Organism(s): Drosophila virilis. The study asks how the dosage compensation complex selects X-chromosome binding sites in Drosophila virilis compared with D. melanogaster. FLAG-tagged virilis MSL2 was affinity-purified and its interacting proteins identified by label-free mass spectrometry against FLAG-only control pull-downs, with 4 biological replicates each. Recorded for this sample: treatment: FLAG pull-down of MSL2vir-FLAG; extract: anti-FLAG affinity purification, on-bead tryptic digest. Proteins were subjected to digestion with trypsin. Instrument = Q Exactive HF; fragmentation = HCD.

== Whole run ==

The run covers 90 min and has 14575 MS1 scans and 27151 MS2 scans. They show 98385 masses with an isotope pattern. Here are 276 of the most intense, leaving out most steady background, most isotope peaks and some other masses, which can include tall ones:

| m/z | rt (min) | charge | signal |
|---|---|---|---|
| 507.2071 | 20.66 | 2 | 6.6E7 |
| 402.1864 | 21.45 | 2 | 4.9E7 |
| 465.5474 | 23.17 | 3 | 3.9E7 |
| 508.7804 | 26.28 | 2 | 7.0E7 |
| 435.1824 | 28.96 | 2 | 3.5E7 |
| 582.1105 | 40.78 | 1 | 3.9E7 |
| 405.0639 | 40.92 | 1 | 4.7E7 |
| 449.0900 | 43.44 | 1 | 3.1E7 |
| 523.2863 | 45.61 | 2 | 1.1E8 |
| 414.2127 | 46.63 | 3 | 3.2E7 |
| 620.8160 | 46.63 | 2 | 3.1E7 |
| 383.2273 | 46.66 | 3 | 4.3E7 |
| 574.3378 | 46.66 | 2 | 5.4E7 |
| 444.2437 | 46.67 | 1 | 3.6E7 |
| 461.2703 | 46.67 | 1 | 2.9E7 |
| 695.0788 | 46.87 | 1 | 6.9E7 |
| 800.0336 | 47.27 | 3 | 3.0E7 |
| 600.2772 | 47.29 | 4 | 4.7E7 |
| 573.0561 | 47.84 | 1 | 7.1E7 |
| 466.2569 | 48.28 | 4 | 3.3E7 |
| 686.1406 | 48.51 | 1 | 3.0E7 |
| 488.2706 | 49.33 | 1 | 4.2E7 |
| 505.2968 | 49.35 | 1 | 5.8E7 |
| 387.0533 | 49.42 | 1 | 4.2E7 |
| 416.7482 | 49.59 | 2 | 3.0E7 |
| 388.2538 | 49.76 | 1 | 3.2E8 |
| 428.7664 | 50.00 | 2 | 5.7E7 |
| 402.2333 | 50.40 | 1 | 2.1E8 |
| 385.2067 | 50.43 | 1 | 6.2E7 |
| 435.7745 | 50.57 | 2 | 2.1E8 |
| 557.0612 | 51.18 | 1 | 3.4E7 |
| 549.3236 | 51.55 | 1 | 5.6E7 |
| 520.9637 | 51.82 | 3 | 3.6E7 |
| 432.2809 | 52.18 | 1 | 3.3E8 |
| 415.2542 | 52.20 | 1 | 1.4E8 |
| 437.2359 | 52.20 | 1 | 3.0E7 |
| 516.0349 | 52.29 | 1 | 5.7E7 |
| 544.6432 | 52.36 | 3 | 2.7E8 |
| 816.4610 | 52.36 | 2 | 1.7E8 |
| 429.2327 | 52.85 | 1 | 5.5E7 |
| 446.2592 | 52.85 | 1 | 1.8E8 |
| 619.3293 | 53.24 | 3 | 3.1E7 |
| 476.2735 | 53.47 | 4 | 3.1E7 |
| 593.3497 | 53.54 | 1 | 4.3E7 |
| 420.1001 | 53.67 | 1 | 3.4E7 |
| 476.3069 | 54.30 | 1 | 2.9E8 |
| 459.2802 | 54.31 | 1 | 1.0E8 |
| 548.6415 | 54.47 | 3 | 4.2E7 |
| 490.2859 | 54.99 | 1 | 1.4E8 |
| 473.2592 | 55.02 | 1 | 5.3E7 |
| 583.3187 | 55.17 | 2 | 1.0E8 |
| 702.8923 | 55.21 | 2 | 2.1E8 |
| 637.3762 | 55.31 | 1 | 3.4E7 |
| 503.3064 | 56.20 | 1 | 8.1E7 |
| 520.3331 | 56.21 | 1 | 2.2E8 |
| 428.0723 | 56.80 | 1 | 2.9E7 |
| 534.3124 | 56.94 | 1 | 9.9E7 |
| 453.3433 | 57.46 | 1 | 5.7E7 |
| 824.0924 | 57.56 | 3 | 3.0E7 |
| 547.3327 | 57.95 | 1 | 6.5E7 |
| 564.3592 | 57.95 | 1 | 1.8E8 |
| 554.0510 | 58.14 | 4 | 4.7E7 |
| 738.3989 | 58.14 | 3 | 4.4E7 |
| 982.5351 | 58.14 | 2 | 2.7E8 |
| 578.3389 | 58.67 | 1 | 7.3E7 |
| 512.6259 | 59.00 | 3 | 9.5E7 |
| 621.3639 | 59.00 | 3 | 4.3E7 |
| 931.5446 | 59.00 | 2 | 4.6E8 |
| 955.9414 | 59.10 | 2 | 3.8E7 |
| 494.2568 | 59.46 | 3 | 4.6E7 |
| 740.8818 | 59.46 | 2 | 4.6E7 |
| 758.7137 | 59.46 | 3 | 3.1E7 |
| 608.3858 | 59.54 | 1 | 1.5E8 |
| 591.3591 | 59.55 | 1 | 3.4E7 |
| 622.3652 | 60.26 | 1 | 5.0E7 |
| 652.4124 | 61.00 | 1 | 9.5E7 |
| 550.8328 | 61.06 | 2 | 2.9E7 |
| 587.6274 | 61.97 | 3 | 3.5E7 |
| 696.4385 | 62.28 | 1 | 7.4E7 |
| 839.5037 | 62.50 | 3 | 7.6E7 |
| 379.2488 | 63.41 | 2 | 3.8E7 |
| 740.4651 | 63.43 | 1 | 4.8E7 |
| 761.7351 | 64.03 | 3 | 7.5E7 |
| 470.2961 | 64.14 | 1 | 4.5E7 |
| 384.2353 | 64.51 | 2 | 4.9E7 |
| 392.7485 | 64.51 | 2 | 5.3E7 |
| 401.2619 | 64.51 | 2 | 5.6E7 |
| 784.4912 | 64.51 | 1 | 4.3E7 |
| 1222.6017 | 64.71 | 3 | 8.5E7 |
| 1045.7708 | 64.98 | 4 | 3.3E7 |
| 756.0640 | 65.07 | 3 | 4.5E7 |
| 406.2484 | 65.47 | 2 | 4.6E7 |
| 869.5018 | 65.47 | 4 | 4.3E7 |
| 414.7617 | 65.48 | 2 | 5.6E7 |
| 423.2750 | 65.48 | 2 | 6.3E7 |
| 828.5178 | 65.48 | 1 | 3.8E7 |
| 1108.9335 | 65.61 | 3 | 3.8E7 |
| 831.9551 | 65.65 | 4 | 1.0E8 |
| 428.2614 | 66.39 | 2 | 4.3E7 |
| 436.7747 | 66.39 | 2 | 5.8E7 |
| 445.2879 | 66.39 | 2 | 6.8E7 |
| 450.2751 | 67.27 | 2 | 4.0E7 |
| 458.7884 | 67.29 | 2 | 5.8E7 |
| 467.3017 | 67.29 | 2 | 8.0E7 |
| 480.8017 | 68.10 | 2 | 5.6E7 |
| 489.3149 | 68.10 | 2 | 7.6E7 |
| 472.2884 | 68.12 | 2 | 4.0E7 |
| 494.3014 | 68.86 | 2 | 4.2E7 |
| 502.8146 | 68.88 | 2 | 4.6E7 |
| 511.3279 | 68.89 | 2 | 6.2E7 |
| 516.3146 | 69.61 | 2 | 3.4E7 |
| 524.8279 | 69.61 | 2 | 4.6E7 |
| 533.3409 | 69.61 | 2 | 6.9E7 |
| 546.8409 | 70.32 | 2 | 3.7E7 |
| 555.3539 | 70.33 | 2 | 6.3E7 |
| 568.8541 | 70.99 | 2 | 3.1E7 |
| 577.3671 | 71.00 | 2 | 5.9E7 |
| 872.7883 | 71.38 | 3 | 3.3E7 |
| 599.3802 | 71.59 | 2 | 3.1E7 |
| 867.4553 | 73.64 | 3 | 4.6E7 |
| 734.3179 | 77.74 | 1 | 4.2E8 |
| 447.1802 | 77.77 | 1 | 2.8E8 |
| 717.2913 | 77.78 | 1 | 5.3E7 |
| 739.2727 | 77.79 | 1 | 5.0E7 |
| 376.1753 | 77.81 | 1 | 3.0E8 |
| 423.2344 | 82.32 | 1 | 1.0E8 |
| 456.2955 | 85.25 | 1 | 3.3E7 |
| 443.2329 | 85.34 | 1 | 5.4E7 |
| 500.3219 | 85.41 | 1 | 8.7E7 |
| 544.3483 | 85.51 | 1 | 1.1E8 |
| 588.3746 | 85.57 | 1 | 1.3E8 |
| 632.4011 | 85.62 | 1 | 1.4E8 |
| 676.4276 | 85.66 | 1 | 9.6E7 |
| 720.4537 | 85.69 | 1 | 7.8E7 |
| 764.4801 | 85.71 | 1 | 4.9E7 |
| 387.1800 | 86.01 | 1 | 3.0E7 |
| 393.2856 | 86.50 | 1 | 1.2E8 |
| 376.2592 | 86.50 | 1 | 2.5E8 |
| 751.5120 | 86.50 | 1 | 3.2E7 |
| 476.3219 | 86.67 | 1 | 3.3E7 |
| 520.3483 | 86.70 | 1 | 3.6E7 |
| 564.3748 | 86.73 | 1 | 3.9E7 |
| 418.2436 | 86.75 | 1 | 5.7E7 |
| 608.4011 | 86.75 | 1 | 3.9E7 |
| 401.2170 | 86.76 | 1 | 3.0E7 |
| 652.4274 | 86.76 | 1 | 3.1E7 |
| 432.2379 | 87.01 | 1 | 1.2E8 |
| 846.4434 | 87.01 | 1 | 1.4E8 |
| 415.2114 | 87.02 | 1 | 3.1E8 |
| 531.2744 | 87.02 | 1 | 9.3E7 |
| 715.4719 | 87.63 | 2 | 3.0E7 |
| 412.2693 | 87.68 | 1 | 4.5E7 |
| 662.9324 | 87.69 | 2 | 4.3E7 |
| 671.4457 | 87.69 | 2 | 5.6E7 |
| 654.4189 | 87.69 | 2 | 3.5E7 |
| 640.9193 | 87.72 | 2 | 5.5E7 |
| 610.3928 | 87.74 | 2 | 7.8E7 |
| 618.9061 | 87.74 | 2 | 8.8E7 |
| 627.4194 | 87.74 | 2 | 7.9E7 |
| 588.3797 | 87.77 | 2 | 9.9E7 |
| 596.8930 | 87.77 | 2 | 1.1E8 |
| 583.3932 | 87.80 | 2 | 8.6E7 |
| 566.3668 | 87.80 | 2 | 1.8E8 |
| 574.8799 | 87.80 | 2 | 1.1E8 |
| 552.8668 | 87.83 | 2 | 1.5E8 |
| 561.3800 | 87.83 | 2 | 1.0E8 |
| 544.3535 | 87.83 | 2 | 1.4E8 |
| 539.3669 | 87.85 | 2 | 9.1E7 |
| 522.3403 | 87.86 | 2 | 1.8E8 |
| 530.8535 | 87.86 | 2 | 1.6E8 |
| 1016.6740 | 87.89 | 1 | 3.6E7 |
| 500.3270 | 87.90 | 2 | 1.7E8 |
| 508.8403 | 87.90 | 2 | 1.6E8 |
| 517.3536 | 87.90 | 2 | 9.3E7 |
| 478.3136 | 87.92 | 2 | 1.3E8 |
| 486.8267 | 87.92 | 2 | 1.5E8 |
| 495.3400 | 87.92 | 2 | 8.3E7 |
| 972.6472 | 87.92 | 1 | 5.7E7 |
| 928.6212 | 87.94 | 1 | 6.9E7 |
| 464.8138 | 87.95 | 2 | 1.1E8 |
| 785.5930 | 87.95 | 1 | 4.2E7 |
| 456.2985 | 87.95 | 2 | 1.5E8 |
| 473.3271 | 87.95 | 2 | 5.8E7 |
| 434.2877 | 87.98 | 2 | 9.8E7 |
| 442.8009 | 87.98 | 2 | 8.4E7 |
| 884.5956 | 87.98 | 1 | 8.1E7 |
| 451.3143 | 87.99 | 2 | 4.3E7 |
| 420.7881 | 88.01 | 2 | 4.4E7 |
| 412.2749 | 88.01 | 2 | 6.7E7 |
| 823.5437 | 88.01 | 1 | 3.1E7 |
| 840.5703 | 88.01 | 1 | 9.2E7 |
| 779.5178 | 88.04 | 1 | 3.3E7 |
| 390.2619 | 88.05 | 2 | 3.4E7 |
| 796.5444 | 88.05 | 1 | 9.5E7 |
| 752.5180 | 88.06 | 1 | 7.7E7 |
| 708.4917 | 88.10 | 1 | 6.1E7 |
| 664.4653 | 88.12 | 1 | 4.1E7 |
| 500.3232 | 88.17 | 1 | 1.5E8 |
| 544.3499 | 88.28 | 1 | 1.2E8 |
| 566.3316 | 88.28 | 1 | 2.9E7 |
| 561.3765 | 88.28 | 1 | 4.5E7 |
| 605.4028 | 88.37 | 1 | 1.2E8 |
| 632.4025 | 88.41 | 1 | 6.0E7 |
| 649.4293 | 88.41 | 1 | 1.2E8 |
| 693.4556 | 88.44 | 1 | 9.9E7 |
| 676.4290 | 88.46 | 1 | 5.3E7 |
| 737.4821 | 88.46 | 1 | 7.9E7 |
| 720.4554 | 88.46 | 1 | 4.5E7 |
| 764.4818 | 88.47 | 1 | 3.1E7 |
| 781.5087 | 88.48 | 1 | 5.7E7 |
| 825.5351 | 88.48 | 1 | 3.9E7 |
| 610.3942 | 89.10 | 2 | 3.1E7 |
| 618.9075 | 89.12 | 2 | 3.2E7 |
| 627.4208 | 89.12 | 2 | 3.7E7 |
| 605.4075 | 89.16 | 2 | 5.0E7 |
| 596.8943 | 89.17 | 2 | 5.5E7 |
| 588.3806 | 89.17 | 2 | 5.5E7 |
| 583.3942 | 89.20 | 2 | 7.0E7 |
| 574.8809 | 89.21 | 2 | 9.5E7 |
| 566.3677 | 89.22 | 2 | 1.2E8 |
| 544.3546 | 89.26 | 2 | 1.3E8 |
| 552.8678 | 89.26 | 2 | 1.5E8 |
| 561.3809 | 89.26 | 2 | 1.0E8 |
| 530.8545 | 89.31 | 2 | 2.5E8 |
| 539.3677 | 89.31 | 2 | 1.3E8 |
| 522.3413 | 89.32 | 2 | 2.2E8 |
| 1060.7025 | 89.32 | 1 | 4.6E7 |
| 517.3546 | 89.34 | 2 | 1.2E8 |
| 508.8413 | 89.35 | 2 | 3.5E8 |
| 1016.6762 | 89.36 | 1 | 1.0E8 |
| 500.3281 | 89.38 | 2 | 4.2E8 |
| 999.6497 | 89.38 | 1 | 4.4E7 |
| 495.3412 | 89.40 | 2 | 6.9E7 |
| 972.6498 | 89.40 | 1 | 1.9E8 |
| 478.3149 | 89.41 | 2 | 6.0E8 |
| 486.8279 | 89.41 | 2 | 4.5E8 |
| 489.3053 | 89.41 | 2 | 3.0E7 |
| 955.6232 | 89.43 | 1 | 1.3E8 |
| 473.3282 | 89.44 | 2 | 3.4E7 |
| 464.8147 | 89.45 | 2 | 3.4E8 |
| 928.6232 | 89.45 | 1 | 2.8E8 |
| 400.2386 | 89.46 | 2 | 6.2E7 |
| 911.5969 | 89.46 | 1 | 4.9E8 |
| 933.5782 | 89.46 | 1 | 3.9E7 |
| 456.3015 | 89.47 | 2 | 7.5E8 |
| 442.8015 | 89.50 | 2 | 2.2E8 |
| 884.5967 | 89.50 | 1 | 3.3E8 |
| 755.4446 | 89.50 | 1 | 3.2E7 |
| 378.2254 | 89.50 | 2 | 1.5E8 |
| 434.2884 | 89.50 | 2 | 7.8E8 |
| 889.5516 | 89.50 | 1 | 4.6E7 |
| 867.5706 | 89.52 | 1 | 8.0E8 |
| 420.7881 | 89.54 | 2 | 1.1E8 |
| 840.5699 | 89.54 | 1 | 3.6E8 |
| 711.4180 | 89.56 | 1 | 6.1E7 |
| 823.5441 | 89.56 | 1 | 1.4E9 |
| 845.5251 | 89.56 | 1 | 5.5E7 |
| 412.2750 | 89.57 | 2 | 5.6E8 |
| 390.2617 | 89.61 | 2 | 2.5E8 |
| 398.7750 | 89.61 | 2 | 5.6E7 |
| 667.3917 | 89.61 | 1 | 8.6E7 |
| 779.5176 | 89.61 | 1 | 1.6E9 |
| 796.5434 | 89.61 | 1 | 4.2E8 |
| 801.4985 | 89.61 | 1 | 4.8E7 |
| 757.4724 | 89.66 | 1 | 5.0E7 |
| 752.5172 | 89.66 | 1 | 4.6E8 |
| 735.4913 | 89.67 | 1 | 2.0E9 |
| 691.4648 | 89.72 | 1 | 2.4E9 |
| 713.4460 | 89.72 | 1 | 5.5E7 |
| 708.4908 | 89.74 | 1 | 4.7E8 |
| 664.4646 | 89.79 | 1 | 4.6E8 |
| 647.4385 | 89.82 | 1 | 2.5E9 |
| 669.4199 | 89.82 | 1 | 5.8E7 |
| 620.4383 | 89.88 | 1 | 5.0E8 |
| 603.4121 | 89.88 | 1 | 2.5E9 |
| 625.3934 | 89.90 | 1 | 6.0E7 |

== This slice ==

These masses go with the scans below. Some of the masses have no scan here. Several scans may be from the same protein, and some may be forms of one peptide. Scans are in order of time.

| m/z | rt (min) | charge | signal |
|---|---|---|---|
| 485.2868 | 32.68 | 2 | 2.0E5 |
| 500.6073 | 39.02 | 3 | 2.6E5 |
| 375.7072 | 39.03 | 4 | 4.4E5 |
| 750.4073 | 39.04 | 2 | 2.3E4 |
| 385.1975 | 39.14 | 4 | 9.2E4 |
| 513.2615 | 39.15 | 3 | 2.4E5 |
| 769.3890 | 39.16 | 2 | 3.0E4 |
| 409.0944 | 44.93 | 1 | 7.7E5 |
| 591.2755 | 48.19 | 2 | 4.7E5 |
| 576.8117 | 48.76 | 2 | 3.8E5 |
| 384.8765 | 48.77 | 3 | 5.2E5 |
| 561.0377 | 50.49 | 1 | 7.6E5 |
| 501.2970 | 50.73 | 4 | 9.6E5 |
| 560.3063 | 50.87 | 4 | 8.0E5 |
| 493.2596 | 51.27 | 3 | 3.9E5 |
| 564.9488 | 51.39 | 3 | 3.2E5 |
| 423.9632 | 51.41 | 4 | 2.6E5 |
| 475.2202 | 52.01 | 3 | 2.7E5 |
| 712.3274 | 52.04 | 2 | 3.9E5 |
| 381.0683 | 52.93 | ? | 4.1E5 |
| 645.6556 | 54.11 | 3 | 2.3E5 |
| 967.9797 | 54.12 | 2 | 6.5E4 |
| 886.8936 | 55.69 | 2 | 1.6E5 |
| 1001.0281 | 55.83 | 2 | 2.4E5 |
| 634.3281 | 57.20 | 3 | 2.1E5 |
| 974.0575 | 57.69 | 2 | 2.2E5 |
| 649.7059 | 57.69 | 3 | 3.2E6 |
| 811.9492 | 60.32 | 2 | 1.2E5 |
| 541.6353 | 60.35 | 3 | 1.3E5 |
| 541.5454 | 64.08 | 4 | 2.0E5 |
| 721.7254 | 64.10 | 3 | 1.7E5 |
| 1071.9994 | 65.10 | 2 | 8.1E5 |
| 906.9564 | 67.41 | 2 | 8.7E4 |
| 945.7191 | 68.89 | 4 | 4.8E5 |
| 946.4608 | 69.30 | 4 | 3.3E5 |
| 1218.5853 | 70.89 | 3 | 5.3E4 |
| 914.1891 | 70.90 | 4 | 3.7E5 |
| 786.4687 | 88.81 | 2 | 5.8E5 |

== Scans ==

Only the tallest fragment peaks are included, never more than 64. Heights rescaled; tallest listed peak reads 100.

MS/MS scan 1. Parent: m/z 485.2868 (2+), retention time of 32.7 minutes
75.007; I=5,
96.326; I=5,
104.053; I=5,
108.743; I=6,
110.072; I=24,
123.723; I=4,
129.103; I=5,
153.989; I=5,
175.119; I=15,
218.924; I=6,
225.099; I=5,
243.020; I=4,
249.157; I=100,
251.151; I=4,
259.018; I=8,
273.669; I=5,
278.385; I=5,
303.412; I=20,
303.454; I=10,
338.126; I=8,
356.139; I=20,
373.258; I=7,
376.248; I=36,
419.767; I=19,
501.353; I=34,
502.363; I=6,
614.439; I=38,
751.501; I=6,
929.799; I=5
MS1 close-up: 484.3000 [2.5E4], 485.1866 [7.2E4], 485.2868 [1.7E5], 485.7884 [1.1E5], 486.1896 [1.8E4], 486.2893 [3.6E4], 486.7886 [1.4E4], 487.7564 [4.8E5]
Likeliest peptide: MSHLKVVR
Certainty: 0.99
What each peak is:
175.119	y1
373.258	y3
501.353	y4
614.439	y5
751.501	y6
376.248	y6^2
419.767	y7^2
356.139	b3
338.126	b3-H2O
225.099	internal-SH
251.151	internal-HL
104.053	imm. M
110.072	imm. H

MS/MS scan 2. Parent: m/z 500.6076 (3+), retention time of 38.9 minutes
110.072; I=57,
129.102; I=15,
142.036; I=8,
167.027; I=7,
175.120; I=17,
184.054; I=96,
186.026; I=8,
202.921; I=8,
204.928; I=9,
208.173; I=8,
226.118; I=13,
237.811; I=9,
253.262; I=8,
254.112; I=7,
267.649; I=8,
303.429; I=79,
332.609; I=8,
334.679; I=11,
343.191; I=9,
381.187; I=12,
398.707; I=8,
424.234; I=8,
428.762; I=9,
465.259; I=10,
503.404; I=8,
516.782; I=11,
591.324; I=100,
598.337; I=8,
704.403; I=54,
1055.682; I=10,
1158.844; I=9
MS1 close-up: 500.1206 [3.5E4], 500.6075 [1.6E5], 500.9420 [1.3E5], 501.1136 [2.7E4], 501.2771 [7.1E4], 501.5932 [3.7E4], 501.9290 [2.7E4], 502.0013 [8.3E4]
Likeliest peptide: HKFASPQLGSGSKR
Certainty: 0.90
What each peak is:
175.120	y1
267.649	y5^2
591.324	y6
704.403	y7
465.259	y9^2
334.679	b6^2
398.707	b7^2
226.118	internal-PQ
110.072	imm. H

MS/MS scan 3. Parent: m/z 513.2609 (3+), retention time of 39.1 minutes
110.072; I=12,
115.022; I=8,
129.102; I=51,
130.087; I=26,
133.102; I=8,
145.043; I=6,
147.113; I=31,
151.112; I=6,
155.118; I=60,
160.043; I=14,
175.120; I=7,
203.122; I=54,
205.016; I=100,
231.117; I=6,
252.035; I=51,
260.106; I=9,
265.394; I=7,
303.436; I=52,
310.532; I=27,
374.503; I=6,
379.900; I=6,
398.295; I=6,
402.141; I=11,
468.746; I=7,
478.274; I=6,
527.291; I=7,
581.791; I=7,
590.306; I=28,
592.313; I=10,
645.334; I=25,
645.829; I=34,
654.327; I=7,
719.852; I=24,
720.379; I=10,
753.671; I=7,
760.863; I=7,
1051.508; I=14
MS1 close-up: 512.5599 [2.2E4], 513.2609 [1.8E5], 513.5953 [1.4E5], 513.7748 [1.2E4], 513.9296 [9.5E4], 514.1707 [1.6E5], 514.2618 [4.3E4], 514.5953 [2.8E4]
Likeliest peptide: VMQKDSEKNMSIK
Certainty: 0.99
What each peak is:
147.113	y1
478.274	y4
592.313	y5
468.746	y8^2
1051.508	y9
590.306	y10^2
654.327	y11^2
719.852	y12^2
231.117	b2
129.102	y1-H2O
130.087	y1-NH3
581.791	y10-NH3^2
645.334	y11-H2O^2
645.829	y11-NH3^2
203.122	a2

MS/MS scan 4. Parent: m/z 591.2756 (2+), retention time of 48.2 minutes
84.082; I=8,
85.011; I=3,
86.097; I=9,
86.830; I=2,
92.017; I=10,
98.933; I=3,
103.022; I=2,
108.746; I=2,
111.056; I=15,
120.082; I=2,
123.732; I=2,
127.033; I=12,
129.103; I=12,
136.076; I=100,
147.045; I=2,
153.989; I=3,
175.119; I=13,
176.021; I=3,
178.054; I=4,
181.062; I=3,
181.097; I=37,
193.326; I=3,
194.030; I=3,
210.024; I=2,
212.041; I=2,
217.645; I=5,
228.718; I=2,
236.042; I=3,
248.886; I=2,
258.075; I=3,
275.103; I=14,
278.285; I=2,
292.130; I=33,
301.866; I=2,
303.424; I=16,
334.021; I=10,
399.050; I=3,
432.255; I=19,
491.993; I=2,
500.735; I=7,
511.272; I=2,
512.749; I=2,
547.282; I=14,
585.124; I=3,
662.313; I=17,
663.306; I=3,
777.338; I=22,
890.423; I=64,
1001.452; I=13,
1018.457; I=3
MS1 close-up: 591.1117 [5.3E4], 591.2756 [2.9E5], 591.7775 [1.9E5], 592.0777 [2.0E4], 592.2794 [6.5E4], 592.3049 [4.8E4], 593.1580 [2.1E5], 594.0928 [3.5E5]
Likeliest peptide: YQLDDDASVR
Certainty: 0.99
What each peak is:
175.119	y1
432.255	y4
547.282	y5
662.313	y6
777.338	y7
890.423	y8
292.130	b2
1001.452	y9-NH3
500.735	y9-H2O^2
275.103	b2-NH3
86.097	imm. L/I
136.076	imm. Y

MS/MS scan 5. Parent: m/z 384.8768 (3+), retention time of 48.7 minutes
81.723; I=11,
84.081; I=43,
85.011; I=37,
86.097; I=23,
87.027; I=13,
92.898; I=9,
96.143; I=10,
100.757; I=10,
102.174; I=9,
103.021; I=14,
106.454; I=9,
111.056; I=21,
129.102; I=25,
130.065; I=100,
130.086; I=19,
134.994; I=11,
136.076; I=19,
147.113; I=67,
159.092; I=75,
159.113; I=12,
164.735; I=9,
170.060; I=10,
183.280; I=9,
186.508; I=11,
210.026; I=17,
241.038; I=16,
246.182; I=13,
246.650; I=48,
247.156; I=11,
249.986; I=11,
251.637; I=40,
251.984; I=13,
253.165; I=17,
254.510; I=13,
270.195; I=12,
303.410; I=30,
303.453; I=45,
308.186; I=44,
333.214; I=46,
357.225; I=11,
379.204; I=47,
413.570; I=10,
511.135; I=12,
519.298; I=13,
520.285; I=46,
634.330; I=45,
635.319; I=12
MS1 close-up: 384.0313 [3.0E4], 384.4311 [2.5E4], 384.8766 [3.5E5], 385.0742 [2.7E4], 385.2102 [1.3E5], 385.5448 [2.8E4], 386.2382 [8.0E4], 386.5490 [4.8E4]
Likeliest peptide: LRSYNWSVK
Certainty: 0.99
What each peak is:
147.113	y1
246.182	y2
333.214	y3
519.298	y4
270.195	b2
357.225	b3
520.285	b4
634.330	b5
129.102	y1-H2O
130.086	y1-NH3
253.165	b2-NH3
379.204	precursor-NH3^3
84.081	imm. K-NH3
86.097	imm. L/I
136.076	imm. Y
159.092	imm. W

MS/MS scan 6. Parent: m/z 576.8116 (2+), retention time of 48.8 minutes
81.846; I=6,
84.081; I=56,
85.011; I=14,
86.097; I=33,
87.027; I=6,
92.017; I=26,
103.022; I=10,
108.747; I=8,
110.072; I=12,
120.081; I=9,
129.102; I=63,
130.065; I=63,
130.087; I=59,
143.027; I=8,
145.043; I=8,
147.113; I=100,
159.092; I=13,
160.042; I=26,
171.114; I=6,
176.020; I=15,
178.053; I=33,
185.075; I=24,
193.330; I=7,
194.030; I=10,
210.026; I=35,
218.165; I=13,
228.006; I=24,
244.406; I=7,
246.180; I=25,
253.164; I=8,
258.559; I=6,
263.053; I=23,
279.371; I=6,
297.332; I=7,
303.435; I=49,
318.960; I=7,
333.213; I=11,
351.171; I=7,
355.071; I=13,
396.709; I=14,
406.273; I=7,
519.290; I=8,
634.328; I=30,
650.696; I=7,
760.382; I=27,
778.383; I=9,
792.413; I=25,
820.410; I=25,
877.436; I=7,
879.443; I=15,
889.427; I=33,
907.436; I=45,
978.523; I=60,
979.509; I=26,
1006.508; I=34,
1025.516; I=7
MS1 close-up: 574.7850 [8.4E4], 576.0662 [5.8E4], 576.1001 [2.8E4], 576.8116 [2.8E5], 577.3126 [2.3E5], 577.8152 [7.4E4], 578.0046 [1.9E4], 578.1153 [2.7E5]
The same neutral mass as scan 5, in a different charge state and at about the same time. Recurring here: that scan's b5, y1, y2, y3 and y4.
Likeliest peptide: LRSYNWSVK
Certainty: 0.95
What each peak is:
147.113	y1
246.180	y2
333.213	y3
519.290	y4
634.328	b5
820.410	b6
907.436	b7
1006.508	b8
129.102	y1-H2O
130.087	y1-NH3
778.383	y6-H2O
253.164	b2-NH3
889.427	b7-H2O
792.413	a6
879.443	a7
84.081	imm. K-NH3
86.097	imm. L/I
159.092	imm. W

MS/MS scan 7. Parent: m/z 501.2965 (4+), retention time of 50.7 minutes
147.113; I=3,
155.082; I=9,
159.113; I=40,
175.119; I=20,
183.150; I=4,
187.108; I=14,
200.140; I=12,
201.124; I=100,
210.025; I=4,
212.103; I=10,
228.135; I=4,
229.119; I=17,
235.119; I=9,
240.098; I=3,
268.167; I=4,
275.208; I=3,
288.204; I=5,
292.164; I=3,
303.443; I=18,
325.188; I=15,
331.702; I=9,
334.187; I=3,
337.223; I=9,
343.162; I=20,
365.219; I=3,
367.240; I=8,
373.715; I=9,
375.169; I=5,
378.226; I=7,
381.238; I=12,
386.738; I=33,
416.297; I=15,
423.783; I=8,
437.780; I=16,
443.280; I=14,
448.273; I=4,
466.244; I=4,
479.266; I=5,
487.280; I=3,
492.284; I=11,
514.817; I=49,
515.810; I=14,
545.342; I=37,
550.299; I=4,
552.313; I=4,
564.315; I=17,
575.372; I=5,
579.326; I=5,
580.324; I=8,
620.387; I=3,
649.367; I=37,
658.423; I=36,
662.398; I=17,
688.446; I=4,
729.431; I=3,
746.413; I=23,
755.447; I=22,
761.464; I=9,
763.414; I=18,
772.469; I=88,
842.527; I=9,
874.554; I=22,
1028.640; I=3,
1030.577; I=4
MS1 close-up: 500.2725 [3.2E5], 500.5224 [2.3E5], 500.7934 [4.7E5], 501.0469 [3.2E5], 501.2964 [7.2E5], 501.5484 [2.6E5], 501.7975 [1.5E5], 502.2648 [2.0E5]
Likeliest peptide: SVLKPHVLPGPINPNYKK isolated at M+1
Certainty: 0.99
What each peak is:
147.113	y1
275.208	y2
552.313	y4
649.367	y5
325.188	y5^2
763.414	y6
487.280	y8^2
1030.577	y9
564.315	y10^2
187.108	b2
662.398	b6
331.702	b6^2
761.464	b7
381.238	b7^2
874.554	b8
437.780	b8^2
514.817	b10^2
159.113	a2
268.167	internal-LPG
334.187	internal-PHV
365.219	internal-LPGP
375.169	internal-PNY
479.266	internal-PGPIN

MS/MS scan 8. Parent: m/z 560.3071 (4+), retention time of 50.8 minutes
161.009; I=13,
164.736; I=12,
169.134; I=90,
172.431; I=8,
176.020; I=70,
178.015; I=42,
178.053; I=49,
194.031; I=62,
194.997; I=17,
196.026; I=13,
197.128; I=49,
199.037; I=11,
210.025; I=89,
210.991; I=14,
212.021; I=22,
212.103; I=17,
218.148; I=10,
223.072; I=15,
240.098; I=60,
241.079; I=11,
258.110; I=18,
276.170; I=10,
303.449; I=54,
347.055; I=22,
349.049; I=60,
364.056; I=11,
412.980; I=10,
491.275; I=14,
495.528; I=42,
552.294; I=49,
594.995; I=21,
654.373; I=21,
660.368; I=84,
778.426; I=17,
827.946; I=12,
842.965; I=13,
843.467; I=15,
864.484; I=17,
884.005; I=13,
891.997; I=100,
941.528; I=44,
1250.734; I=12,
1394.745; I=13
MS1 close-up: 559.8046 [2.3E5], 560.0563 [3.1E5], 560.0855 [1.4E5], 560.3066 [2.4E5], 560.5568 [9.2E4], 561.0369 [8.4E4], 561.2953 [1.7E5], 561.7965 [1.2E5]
Likeliest peptide: no peptide assigned

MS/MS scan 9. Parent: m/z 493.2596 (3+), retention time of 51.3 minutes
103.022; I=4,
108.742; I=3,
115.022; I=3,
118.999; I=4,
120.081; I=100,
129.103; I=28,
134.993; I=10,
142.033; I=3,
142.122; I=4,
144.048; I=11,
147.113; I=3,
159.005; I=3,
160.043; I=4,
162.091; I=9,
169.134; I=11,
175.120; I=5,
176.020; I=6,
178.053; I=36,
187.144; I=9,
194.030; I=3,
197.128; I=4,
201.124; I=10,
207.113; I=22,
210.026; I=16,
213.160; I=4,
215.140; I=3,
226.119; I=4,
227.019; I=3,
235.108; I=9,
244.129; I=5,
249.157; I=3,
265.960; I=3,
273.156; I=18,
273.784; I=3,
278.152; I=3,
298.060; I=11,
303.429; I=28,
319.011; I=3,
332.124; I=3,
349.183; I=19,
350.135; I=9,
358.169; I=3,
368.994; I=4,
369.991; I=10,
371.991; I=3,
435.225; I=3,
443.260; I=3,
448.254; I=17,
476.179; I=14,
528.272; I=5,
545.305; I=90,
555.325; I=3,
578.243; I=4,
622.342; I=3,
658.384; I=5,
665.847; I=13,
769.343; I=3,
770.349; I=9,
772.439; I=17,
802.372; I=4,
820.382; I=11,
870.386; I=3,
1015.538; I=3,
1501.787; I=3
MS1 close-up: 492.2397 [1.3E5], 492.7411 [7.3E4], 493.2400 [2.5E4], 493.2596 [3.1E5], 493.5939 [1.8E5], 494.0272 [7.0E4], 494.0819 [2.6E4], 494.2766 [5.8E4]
Likeliest peptide: FSDIDKNLPVSSR
Certainty: 0.99
What each peak is:
175.120	y1
349.183	y3
448.254	y4
545.305	y5
273.156	y5^2
658.384	y6
772.439	y7
1015.538	y9
622.342	y11^2
665.847	y12^2
235.108	b2
350.135	b3
578.243	b5
820.382	b7
528.272	y5-NH3
332.124	b3-H2O
802.372	b7-H2O
207.113	a2
169.134	internal-PV-CO
197.128	internal-PV
244.129	internal-DK
358.169	internal-DKN
120.081	imm. F

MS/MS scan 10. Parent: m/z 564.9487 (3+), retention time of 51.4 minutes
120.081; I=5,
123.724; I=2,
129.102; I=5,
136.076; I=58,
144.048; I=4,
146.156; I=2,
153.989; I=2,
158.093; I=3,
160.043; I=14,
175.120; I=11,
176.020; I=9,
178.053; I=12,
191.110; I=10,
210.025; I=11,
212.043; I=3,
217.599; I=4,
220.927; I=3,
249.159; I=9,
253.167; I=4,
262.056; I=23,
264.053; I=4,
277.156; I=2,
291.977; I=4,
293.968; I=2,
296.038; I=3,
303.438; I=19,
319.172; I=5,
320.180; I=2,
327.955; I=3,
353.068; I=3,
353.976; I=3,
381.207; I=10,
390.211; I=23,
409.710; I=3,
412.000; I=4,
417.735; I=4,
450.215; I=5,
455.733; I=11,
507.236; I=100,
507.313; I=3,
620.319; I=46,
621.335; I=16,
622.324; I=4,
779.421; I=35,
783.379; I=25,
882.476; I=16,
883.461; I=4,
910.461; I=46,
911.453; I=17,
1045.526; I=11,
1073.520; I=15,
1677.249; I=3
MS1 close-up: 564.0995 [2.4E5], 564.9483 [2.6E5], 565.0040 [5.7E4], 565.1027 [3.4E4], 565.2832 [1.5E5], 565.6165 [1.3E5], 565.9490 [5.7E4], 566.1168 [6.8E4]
Likeliest peptide: LRHVDTGMYLGMSGR
Certainty: 0.99
What each peak is:
175.120	y1
319.172	y3
450.215	y4
507.236	y5
620.319	y6
783.379	y7
779.421	b7
390.211	b7^2
910.461	b8
455.733	b8^2
1073.520	b9
622.324	b11^2
158.093	y1-NH3
253.167	b2-NH3
381.207	b7-H2O^2
1045.526	a9
249.159	internal-YL-CO
277.156	internal-YL
136.076	imm. Y

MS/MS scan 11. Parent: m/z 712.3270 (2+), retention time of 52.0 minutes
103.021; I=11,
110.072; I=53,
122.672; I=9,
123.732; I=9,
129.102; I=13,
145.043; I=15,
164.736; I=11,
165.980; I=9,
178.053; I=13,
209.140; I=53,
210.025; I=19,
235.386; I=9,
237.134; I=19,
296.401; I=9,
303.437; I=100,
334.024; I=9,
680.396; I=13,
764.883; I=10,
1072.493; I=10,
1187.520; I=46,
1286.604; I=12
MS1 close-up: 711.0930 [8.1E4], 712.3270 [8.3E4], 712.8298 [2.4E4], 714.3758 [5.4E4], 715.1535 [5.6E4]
Likeliest peptide: HVDTGMYLGMSGR
Certainty: 0.90
What each peak is:
1072.493	y10
1187.520	y11
1286.604	y12
237.134	b2
209.140	a2
110.072	imm. H

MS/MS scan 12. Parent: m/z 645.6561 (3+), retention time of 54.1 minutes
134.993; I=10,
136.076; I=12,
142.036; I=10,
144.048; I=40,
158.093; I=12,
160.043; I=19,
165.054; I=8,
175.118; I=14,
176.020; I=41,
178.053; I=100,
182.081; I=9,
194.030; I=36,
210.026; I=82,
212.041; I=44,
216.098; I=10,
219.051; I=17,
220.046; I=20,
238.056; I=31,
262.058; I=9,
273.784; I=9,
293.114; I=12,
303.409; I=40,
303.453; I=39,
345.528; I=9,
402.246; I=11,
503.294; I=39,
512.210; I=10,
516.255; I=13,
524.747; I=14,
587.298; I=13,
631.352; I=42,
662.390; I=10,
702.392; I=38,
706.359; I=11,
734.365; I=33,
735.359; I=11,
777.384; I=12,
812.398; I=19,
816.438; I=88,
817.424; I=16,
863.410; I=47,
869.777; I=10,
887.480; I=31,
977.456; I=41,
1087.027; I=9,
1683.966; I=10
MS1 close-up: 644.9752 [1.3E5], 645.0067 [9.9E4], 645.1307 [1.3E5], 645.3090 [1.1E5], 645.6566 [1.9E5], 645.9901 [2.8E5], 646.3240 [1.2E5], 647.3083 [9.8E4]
Likeliest peptide: MRVEAFENAANAQTNLR
Certainty: 0.99
What each peak is:
175.118	y1
402.246	y3
503.294	y4
631.352	y5
702.392	y6
816.438	y7
887.480	y8
516.255	b4
587.298	b5
734.365	b6
863.410	b7
977.456	b8
524.747	b9^2
158.093	y1-NH3

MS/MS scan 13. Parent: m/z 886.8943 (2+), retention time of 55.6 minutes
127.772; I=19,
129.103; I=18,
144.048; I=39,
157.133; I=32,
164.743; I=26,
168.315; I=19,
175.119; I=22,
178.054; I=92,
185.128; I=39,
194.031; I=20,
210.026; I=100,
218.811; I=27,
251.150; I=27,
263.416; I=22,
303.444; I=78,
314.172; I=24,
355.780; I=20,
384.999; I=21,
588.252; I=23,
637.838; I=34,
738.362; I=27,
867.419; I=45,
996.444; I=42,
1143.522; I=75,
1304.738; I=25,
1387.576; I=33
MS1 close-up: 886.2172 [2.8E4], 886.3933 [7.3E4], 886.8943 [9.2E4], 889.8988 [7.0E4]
Likeliest peptide: IAEADEFEESNFGTGR isolated at M+1
Certainty: 0.90
What each peak is:
175.119	y1
738.362	y7
996.444	y9
1143.522	y10
1387.576	y12
185.128	b2
314.172	b3
157.133	a2

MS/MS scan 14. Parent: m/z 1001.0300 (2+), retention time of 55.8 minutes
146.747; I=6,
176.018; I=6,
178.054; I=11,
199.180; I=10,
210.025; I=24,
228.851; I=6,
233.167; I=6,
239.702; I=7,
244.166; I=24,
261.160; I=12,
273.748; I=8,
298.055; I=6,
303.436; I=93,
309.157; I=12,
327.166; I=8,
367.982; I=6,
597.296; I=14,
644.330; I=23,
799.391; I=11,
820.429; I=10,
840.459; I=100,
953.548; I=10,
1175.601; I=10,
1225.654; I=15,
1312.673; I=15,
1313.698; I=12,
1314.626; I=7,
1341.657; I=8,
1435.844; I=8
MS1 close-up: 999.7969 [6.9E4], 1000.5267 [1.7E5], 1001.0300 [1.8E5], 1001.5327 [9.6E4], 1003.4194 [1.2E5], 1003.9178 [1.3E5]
Likeliest peptide: FLTPTQSSNALPVNSAQPK isolated at M+1
Certainty: 0.90
What each peak is:
244.166	y2
644.330	y6
840.459	y8
953.548	y9
1225.654	y12
1312.673	y13
261.160	b2
233.167	a2
309.157	internal-PTQ-H2O
327.166	internal-PTQ
597.296	internal-PVNSAQ

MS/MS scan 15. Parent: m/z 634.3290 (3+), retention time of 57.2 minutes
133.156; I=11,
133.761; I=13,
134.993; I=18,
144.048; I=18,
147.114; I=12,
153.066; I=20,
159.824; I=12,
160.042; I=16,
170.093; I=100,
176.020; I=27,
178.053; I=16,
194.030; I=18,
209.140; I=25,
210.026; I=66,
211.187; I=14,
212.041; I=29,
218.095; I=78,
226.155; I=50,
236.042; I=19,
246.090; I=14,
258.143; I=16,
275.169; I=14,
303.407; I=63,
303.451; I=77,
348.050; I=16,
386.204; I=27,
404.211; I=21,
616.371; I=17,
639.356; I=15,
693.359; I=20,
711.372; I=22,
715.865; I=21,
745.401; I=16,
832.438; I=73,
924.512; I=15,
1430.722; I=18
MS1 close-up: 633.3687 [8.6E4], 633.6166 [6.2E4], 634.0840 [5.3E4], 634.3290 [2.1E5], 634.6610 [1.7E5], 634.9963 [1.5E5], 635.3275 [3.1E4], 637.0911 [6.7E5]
Likeliest peptide: NMPKPEGTTLSELVEQK
Certainty: 0.99
What each peak is:
147.114	y1
275.169	y2
404.211	y3
616.371	y5
745.401	y6
832.438	y7
1430.722	y13
715.865	y13^2
246.090	b2
258.143	y2-NH3
386.204	y3-H2O
218.095	a2

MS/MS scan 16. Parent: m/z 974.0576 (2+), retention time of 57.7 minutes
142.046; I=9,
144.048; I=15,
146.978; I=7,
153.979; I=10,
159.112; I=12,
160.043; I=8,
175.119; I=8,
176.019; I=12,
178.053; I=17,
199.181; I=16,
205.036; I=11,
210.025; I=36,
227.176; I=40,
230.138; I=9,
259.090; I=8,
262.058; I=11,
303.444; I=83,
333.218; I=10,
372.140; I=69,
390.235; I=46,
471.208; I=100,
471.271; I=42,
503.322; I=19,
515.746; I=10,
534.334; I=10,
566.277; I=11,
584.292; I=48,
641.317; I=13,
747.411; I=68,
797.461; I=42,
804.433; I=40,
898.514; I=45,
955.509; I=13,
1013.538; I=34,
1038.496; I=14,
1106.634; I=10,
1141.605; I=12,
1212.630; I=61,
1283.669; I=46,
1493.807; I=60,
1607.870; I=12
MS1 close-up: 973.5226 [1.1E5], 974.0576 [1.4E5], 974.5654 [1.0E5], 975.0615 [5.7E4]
Likeliest peptide: LLINPLAAQDTPKTPAQR
Certainty: 0.99
What each peak is:
175.119	y1
471.271	y4
797.461	y7
898.514	y8
1013.538	y9
1141.605	y10
1212.630	y11
1283.669	y12
1493.807	y14
747.411	y14^2
1607.870	y15
804.433	y15^2
227.176	b2
534.334	b5-NH3
199.181	a2

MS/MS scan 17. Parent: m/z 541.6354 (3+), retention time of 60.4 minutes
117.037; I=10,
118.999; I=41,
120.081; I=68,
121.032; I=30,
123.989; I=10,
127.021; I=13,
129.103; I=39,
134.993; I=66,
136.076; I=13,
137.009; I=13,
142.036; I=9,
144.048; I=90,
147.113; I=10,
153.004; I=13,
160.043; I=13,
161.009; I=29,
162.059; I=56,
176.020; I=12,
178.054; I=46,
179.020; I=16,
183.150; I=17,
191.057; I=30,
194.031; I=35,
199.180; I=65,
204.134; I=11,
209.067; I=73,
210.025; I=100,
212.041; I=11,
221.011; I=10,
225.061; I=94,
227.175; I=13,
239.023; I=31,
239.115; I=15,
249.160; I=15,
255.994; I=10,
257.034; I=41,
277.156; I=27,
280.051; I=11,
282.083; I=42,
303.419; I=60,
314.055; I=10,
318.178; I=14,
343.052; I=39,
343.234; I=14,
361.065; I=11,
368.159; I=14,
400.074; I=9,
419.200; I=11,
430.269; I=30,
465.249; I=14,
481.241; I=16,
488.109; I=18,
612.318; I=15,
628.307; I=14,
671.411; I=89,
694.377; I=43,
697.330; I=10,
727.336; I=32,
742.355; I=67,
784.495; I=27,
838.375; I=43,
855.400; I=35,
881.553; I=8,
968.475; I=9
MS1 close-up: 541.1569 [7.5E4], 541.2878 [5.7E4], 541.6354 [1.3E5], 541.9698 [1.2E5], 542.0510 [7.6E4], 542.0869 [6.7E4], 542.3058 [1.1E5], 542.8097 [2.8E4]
Likeliest peptide: THELFNPLLQSPVK
Certainty: 0.99
What each peak is:
147.113	y1
343.234	y3
430.269	y4
671.411	y6
784.495	y7
881.553	y8
239.115	b2
368.159	b3
481.241	b4
628.307	b5
742.355	b6
129.103	y1-H2O
120.081	imm. F
Probable co-eluting peptide: LLQDFFNGK, 2+, precursor 541.29. Ions: y2 204.134, b2 227.175, y3 318.178, y4 465.249, y5 612.318, y7 855.400

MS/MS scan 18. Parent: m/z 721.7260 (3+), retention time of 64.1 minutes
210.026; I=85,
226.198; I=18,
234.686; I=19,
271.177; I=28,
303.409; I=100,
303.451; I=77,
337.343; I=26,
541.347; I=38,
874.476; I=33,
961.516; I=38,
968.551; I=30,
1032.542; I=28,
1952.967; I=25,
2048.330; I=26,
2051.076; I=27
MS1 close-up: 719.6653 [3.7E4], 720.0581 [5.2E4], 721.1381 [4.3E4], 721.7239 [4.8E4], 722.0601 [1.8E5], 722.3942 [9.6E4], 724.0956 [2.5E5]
Likeliest peptide: KLLHVFETYASGEFPLGVR
Certainty: 0.90
What each peak is:
541.347	y5
271.177	y5^2
874.476	y8
961.516	y9
1032.542	y10
968.551	b8

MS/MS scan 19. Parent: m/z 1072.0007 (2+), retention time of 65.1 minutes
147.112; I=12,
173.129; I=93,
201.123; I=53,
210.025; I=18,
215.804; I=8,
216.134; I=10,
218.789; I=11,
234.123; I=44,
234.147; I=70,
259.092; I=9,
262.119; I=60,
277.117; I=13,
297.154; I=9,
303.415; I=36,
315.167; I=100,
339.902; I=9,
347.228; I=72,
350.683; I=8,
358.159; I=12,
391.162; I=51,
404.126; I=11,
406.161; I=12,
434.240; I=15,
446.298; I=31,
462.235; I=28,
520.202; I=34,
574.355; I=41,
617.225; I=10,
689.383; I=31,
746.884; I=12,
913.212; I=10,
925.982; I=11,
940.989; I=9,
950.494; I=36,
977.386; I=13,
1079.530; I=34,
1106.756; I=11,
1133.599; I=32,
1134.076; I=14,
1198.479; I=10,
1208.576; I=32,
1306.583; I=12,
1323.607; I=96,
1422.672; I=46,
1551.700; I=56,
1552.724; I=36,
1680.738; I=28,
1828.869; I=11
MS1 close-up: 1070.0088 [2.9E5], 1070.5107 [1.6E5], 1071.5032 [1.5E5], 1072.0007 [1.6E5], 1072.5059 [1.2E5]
Likeliest peptide: SINFEEVDEENFDQVISK isolated at M+1
Certainty: 0.99
What each peak is:
147.112	y1
234.147	y2
347.228	y3
446.298	y4
574.355	y5
689.383	y6
950.494	y8
1079.530	y9
1208.576	y10
1323.607	y11
1422.672	y12
1551.700	y13
201.123	b2
315.167	b3
462.235	b4
216.134	y2-H2O
1306.583	y11-NH3
297.154	b3-H2O
173.129	a2
434.240	a4
234.123	internal-NF-CO
259.092	internal-EE
262.119	internal-NF
277.117	internal-FE
358.159	internal-EEV
391.162	internal-NFE
406.161	internal-FEE
520.202	internal-NFEE

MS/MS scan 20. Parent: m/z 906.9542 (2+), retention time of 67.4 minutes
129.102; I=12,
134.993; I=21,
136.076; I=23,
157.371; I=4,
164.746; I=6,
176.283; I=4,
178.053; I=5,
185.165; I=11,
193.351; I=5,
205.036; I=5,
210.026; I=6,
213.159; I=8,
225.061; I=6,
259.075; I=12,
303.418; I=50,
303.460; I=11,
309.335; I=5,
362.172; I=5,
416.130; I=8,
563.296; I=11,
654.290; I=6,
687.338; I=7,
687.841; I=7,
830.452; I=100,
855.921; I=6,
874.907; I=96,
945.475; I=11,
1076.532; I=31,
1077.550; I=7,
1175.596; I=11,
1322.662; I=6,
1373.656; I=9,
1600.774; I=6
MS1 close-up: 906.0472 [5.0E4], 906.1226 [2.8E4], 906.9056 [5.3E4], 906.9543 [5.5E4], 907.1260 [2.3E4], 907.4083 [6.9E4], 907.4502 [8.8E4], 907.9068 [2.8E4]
Likeliest peptide: VLYDFVMDPAVGPYAR
Certainty: 0.90
What each peak is:
563.296	y5
830.452	y8
945.475	y9
1076.532	y10
1175.596	y11
1322.662	y12
1600.774	y14
213.159	b2
185.165	a2
362.172	internal-DFV
136.076	imm. Y

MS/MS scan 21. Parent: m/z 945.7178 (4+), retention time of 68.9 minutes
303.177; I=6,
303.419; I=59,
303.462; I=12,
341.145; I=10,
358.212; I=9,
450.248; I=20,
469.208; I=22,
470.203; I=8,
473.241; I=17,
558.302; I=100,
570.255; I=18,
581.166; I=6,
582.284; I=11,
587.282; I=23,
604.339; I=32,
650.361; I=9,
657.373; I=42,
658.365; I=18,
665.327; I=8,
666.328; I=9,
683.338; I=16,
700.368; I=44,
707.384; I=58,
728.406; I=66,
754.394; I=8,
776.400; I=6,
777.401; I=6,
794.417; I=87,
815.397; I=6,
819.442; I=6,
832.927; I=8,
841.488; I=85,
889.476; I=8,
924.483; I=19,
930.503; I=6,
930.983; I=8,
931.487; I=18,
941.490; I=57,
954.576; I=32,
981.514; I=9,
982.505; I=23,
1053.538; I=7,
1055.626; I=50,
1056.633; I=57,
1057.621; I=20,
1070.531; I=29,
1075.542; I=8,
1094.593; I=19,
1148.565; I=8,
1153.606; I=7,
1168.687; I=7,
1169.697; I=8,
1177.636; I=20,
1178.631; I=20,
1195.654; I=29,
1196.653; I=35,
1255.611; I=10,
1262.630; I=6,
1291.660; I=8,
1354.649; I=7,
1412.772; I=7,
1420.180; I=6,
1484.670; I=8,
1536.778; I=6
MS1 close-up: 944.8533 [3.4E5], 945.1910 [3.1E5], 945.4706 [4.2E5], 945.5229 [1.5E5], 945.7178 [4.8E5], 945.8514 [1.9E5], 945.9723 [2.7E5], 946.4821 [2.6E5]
Likeliest peptide: LTTNN[Deamidated]FALGYSTKDFVLHTAVNDGQEFSGSIFQR isolated at M+1
Certainty: 0.35
Next best: LTTN[Deamidated]NFALGYSTKDFVLHTAVNDGQEFSGSIFQR isolated at M+1, 0.35; LTTNNFALGYSTKDFVLHTAVNDGQEFSGSIFQR isolated at M+2, 0.15; LTTNNFALGYSTKDFVLHTAVN[Deamidated]DGQEFSGSIFQR isolated at M+1, 0.05
Either deamidation, or the instrument picked a heavier isotope.
What each peak is for the leading candidate:
303.177	y2
450.248	y3
650.361	y5
707.384	y6
794.417	y7
941.490	y8
1070.531	y9
1255.611	y11
1484.670	y13
1262.630	b23^2
776.400	y7-H2O
777.401	y7-NH3

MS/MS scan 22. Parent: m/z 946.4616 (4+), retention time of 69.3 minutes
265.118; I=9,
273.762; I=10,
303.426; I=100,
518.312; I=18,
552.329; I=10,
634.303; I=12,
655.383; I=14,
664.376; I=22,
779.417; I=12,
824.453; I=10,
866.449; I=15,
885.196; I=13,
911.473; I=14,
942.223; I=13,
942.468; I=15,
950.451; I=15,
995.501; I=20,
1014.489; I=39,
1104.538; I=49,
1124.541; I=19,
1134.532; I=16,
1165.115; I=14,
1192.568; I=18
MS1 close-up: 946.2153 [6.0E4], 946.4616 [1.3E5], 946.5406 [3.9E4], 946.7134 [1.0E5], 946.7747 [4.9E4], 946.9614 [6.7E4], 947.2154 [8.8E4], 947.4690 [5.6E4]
Likeliest peptide: NMPKPEGTTLSELVEQKIAEADEFEESNFGTGRK isolated at M+1
Certainty: 0.70
Next best: N[Deamidated]MPKPEGTTLSELVEQKIAEADEFEESNFGTGRK, 0.20
Either deamidation, or the instrument picked a heavier isotope.
What each peak is for the leading candidate:
518.312	y5
779.417	y7
866.449	y8
995.501	y9
1124.541	y10
950.451	y17^2
1014.489	y18^2
1192.568	y21^2
1104.538	y30^3
1134.532	y20-NH3^2
634.303	b12-H2O^2

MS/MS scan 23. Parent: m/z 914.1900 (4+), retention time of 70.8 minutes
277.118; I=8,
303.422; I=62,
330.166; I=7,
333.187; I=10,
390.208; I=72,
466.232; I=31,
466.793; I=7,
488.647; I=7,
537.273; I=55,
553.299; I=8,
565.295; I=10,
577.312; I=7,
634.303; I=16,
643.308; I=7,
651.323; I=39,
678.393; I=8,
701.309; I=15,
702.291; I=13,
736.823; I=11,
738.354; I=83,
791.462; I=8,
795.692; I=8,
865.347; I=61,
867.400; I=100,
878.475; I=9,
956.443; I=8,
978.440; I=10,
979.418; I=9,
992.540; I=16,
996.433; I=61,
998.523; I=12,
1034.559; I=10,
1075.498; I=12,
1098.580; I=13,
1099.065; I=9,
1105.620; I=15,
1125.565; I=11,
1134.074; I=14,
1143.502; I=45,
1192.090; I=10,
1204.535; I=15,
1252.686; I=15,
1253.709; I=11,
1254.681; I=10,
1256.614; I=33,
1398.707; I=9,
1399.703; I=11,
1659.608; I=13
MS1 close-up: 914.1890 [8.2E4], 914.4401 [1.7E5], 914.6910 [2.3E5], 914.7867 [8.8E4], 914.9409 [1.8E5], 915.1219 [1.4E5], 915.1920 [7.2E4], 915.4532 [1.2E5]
Likeliest peptide: NMPKPEGTTLSELVEQKIAEADEFEESNFGTGR
Certainty: 0.90
What each peak is:
333.187	y3
390.208	y4
537.273	y5
651.323	y6
738.354	y7
867.400	y8
996.433	y9
1143.502	y10
956.443	b9
643.308	b12^2
1398.707	b13
998.523	b18^2
1098.580	b20^2
1134.074	b21^2
634.303	y6-NH3
978.440	y9-H2O
979.418	y9-NH3
1125.565	b21-NH3^2
277.118	internal-EF
330.166	internal-LSE
1399.703	b13+i

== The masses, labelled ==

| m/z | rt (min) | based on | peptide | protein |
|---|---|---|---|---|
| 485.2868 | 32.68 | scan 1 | MSHLKVVR | Ribosomal protein L37 (B4MAA7) |
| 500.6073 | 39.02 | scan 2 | HKFASPQLGSGSKR | Ribosomal RNA processing protein 1 homolog (B4M977) |
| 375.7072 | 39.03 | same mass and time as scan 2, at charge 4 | HKFASPQLGSGSKR | Ribosomal RNA processing protein 1 homolog (B4M977) |
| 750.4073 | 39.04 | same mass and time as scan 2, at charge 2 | HKFASPQLGSGSKR | Ribosomal RNA processing protein 1 homolog (B4M977) |
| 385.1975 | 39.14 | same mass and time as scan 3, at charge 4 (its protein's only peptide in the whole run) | VMQKDSEKNMSIK | 26S proteasome regulatory subunit 8 (B4M1V5) (rests on one peptide) |
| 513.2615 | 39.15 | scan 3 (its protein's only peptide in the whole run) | VMQKDSEKNMSIK | 26S proteasome regulatory subunit 8 (B4M1V5) (rests on one peptide) |
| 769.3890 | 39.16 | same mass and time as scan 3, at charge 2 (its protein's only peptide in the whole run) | VMQKDSEKNMSIK | 26S proteasome regulatory subunit 8 (B4M1V5) (rests on one peptide) |
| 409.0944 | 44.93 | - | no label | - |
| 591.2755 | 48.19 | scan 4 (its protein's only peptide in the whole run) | YQLDDDASVR | Uncharacterized protein, isoform A (B4LS66) (rests on one peptide) |
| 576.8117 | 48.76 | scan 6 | LRSYNWSVK | Ribosomal protein L37 (B4MAA7) |
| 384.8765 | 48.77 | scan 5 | LRSYNWSVK | Ribosomal protein L37 (B4MAA7) |
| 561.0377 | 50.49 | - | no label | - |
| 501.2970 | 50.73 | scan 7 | SVLKPHVLPGPINPNYKK isolated at M+1 | Ribosomal RNA processing protein 1 homolog (B4M977) |
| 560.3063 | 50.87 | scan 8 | no label | - |
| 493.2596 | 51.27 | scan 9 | FSDIDKNLPVSSR | Uncharacterized protein (B4LN73) |
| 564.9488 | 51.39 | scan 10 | LRHVDTGMYLGMSGR | MIR domain-containing protein (B4M4W7) |
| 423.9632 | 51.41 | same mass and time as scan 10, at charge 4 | LRHVDTGMYLGMSGR | MIR domain-containing protein (B4M4W7) |
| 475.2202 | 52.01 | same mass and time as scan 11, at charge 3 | HVDTGMYLGMSGR | MIR domain-containing protein (B4M4W7) |
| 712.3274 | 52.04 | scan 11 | HVDTGMYLGMSGR | MIR domain-containing protein (B4M4W7) |
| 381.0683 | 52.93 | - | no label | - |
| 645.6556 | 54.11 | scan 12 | MRVEAFENAANAQTNLR | Uncharacterized protein (B4LN73) |
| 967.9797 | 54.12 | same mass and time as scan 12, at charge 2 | MRVEAFENAANAQTNLR | Uncharacterized protein (B4LN73) |
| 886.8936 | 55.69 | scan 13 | IAEADEFEESNFGTGR isolated at M+1 | Ribosomal RNA processing protein 1 homolog (B4M977) |
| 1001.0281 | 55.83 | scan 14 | FLTPTQSSNALPVNSAQPK isolated at M+1 | Uncharacterized protein (B4LN73) |
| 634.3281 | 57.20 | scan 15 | NMPKPEGTTLSELVEQK | Ribosomal RNA processing protein 1 homolog (B4M977) |
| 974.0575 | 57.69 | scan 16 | LLINPLAAQDTPKTPAQR | Ribosomal RNA processing protein 1 homolog (B4M977) |
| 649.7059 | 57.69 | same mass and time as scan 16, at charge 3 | LLINPLAAQDTPKTPAQR | Ribosomal RNA processing protein 1 homolog (B4M977) |
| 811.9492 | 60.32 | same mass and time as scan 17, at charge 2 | THELFNPLLQSPVK | Uncharacterized protein (B4LN73) |
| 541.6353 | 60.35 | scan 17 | THELFNPLLQSPVK | Uncharacterized protein (B4LN73) |
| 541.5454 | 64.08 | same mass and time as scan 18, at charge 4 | KLLHVFETYASGEFPLGVR | Ribosomal RNA processing protein 1 homolog (B4M977) |
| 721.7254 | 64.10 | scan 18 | KLLHVFETYASGEFPLGVR | Ribosomal RNA processing protein 1 homolog (B4M977) |
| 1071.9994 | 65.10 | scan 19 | SINFEEVDEENFDQVISK isolated at M+1 | Ribosomal RNA processing protein 1 homolog (B4M977) |
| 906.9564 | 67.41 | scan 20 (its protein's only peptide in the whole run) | VLYDFVMDPAVGPYAR | sphingolipid 4-desaturase (B4LR75) (rests on one peptide) |
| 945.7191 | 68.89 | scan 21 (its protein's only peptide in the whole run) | LTTNN[Deamidated]FALGYSTKDFVLHTAVNDGQEFSGSIFQR isolated at M+1 (uncertain) | Uncharacterized protein, isoform A (B4LS66) (rests on one peptide) |
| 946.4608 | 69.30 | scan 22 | NMPKPEGTTLSELVEQKIAEADEFEESNFGTGRK isolated at M+1 (uncertain) | Ribosomal RNA processing protein 1 homolog (B4M977) |
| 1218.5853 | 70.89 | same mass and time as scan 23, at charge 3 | NMPKPEGTTLSELVEQKIAEADEFEESNFGTGR | Ribosomal RNA processing protein 1 homolog (B4M977) |
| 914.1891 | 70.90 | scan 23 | NMPKPEGTTLSELVEQKIAEADEFEESNFGTGR | Ribosomal RNA processing protein 1 homolog (B4M977) |
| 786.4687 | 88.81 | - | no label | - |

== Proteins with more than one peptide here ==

- Scans 1, 5 and 6: 2 peptides of Ribosomal protein L37 (Dvir\GJ15698, B4MAA7). These scans cover residues 44-52 and 64-71 of its 93 residues.
- Scans 2, 7, 13, 15, 16, 18, 19, 22 and 23: 9 peptides of Ribosomal RNA processing protein 1 homolog (Dvir\GJ18264, B4M977). These scans cover residues 353-405, 420-437, 587-618 and 655-672 of its 681 residues.
- Scans 4 and 21: 2 peptides of Uncharacterized protein, isoform A (Dvir\GJ17632, B4LS66). These scans cover residues 185-218 and 246-255 of its 304 residues.
- Scans 9, 12, 14 and 17: 4 peptides of Uncharacterized protein (Dvir\GJ21068, B4LN73). These scans cover residues 289-301, 454-484 and 513-531 of its 780 residues.
- Scans 10 and 11: 2 peptides of MIR domain-containing protein (Dvir\GJ11011, B4M4W7). These scans cover residues 153-167 of its 216 residues.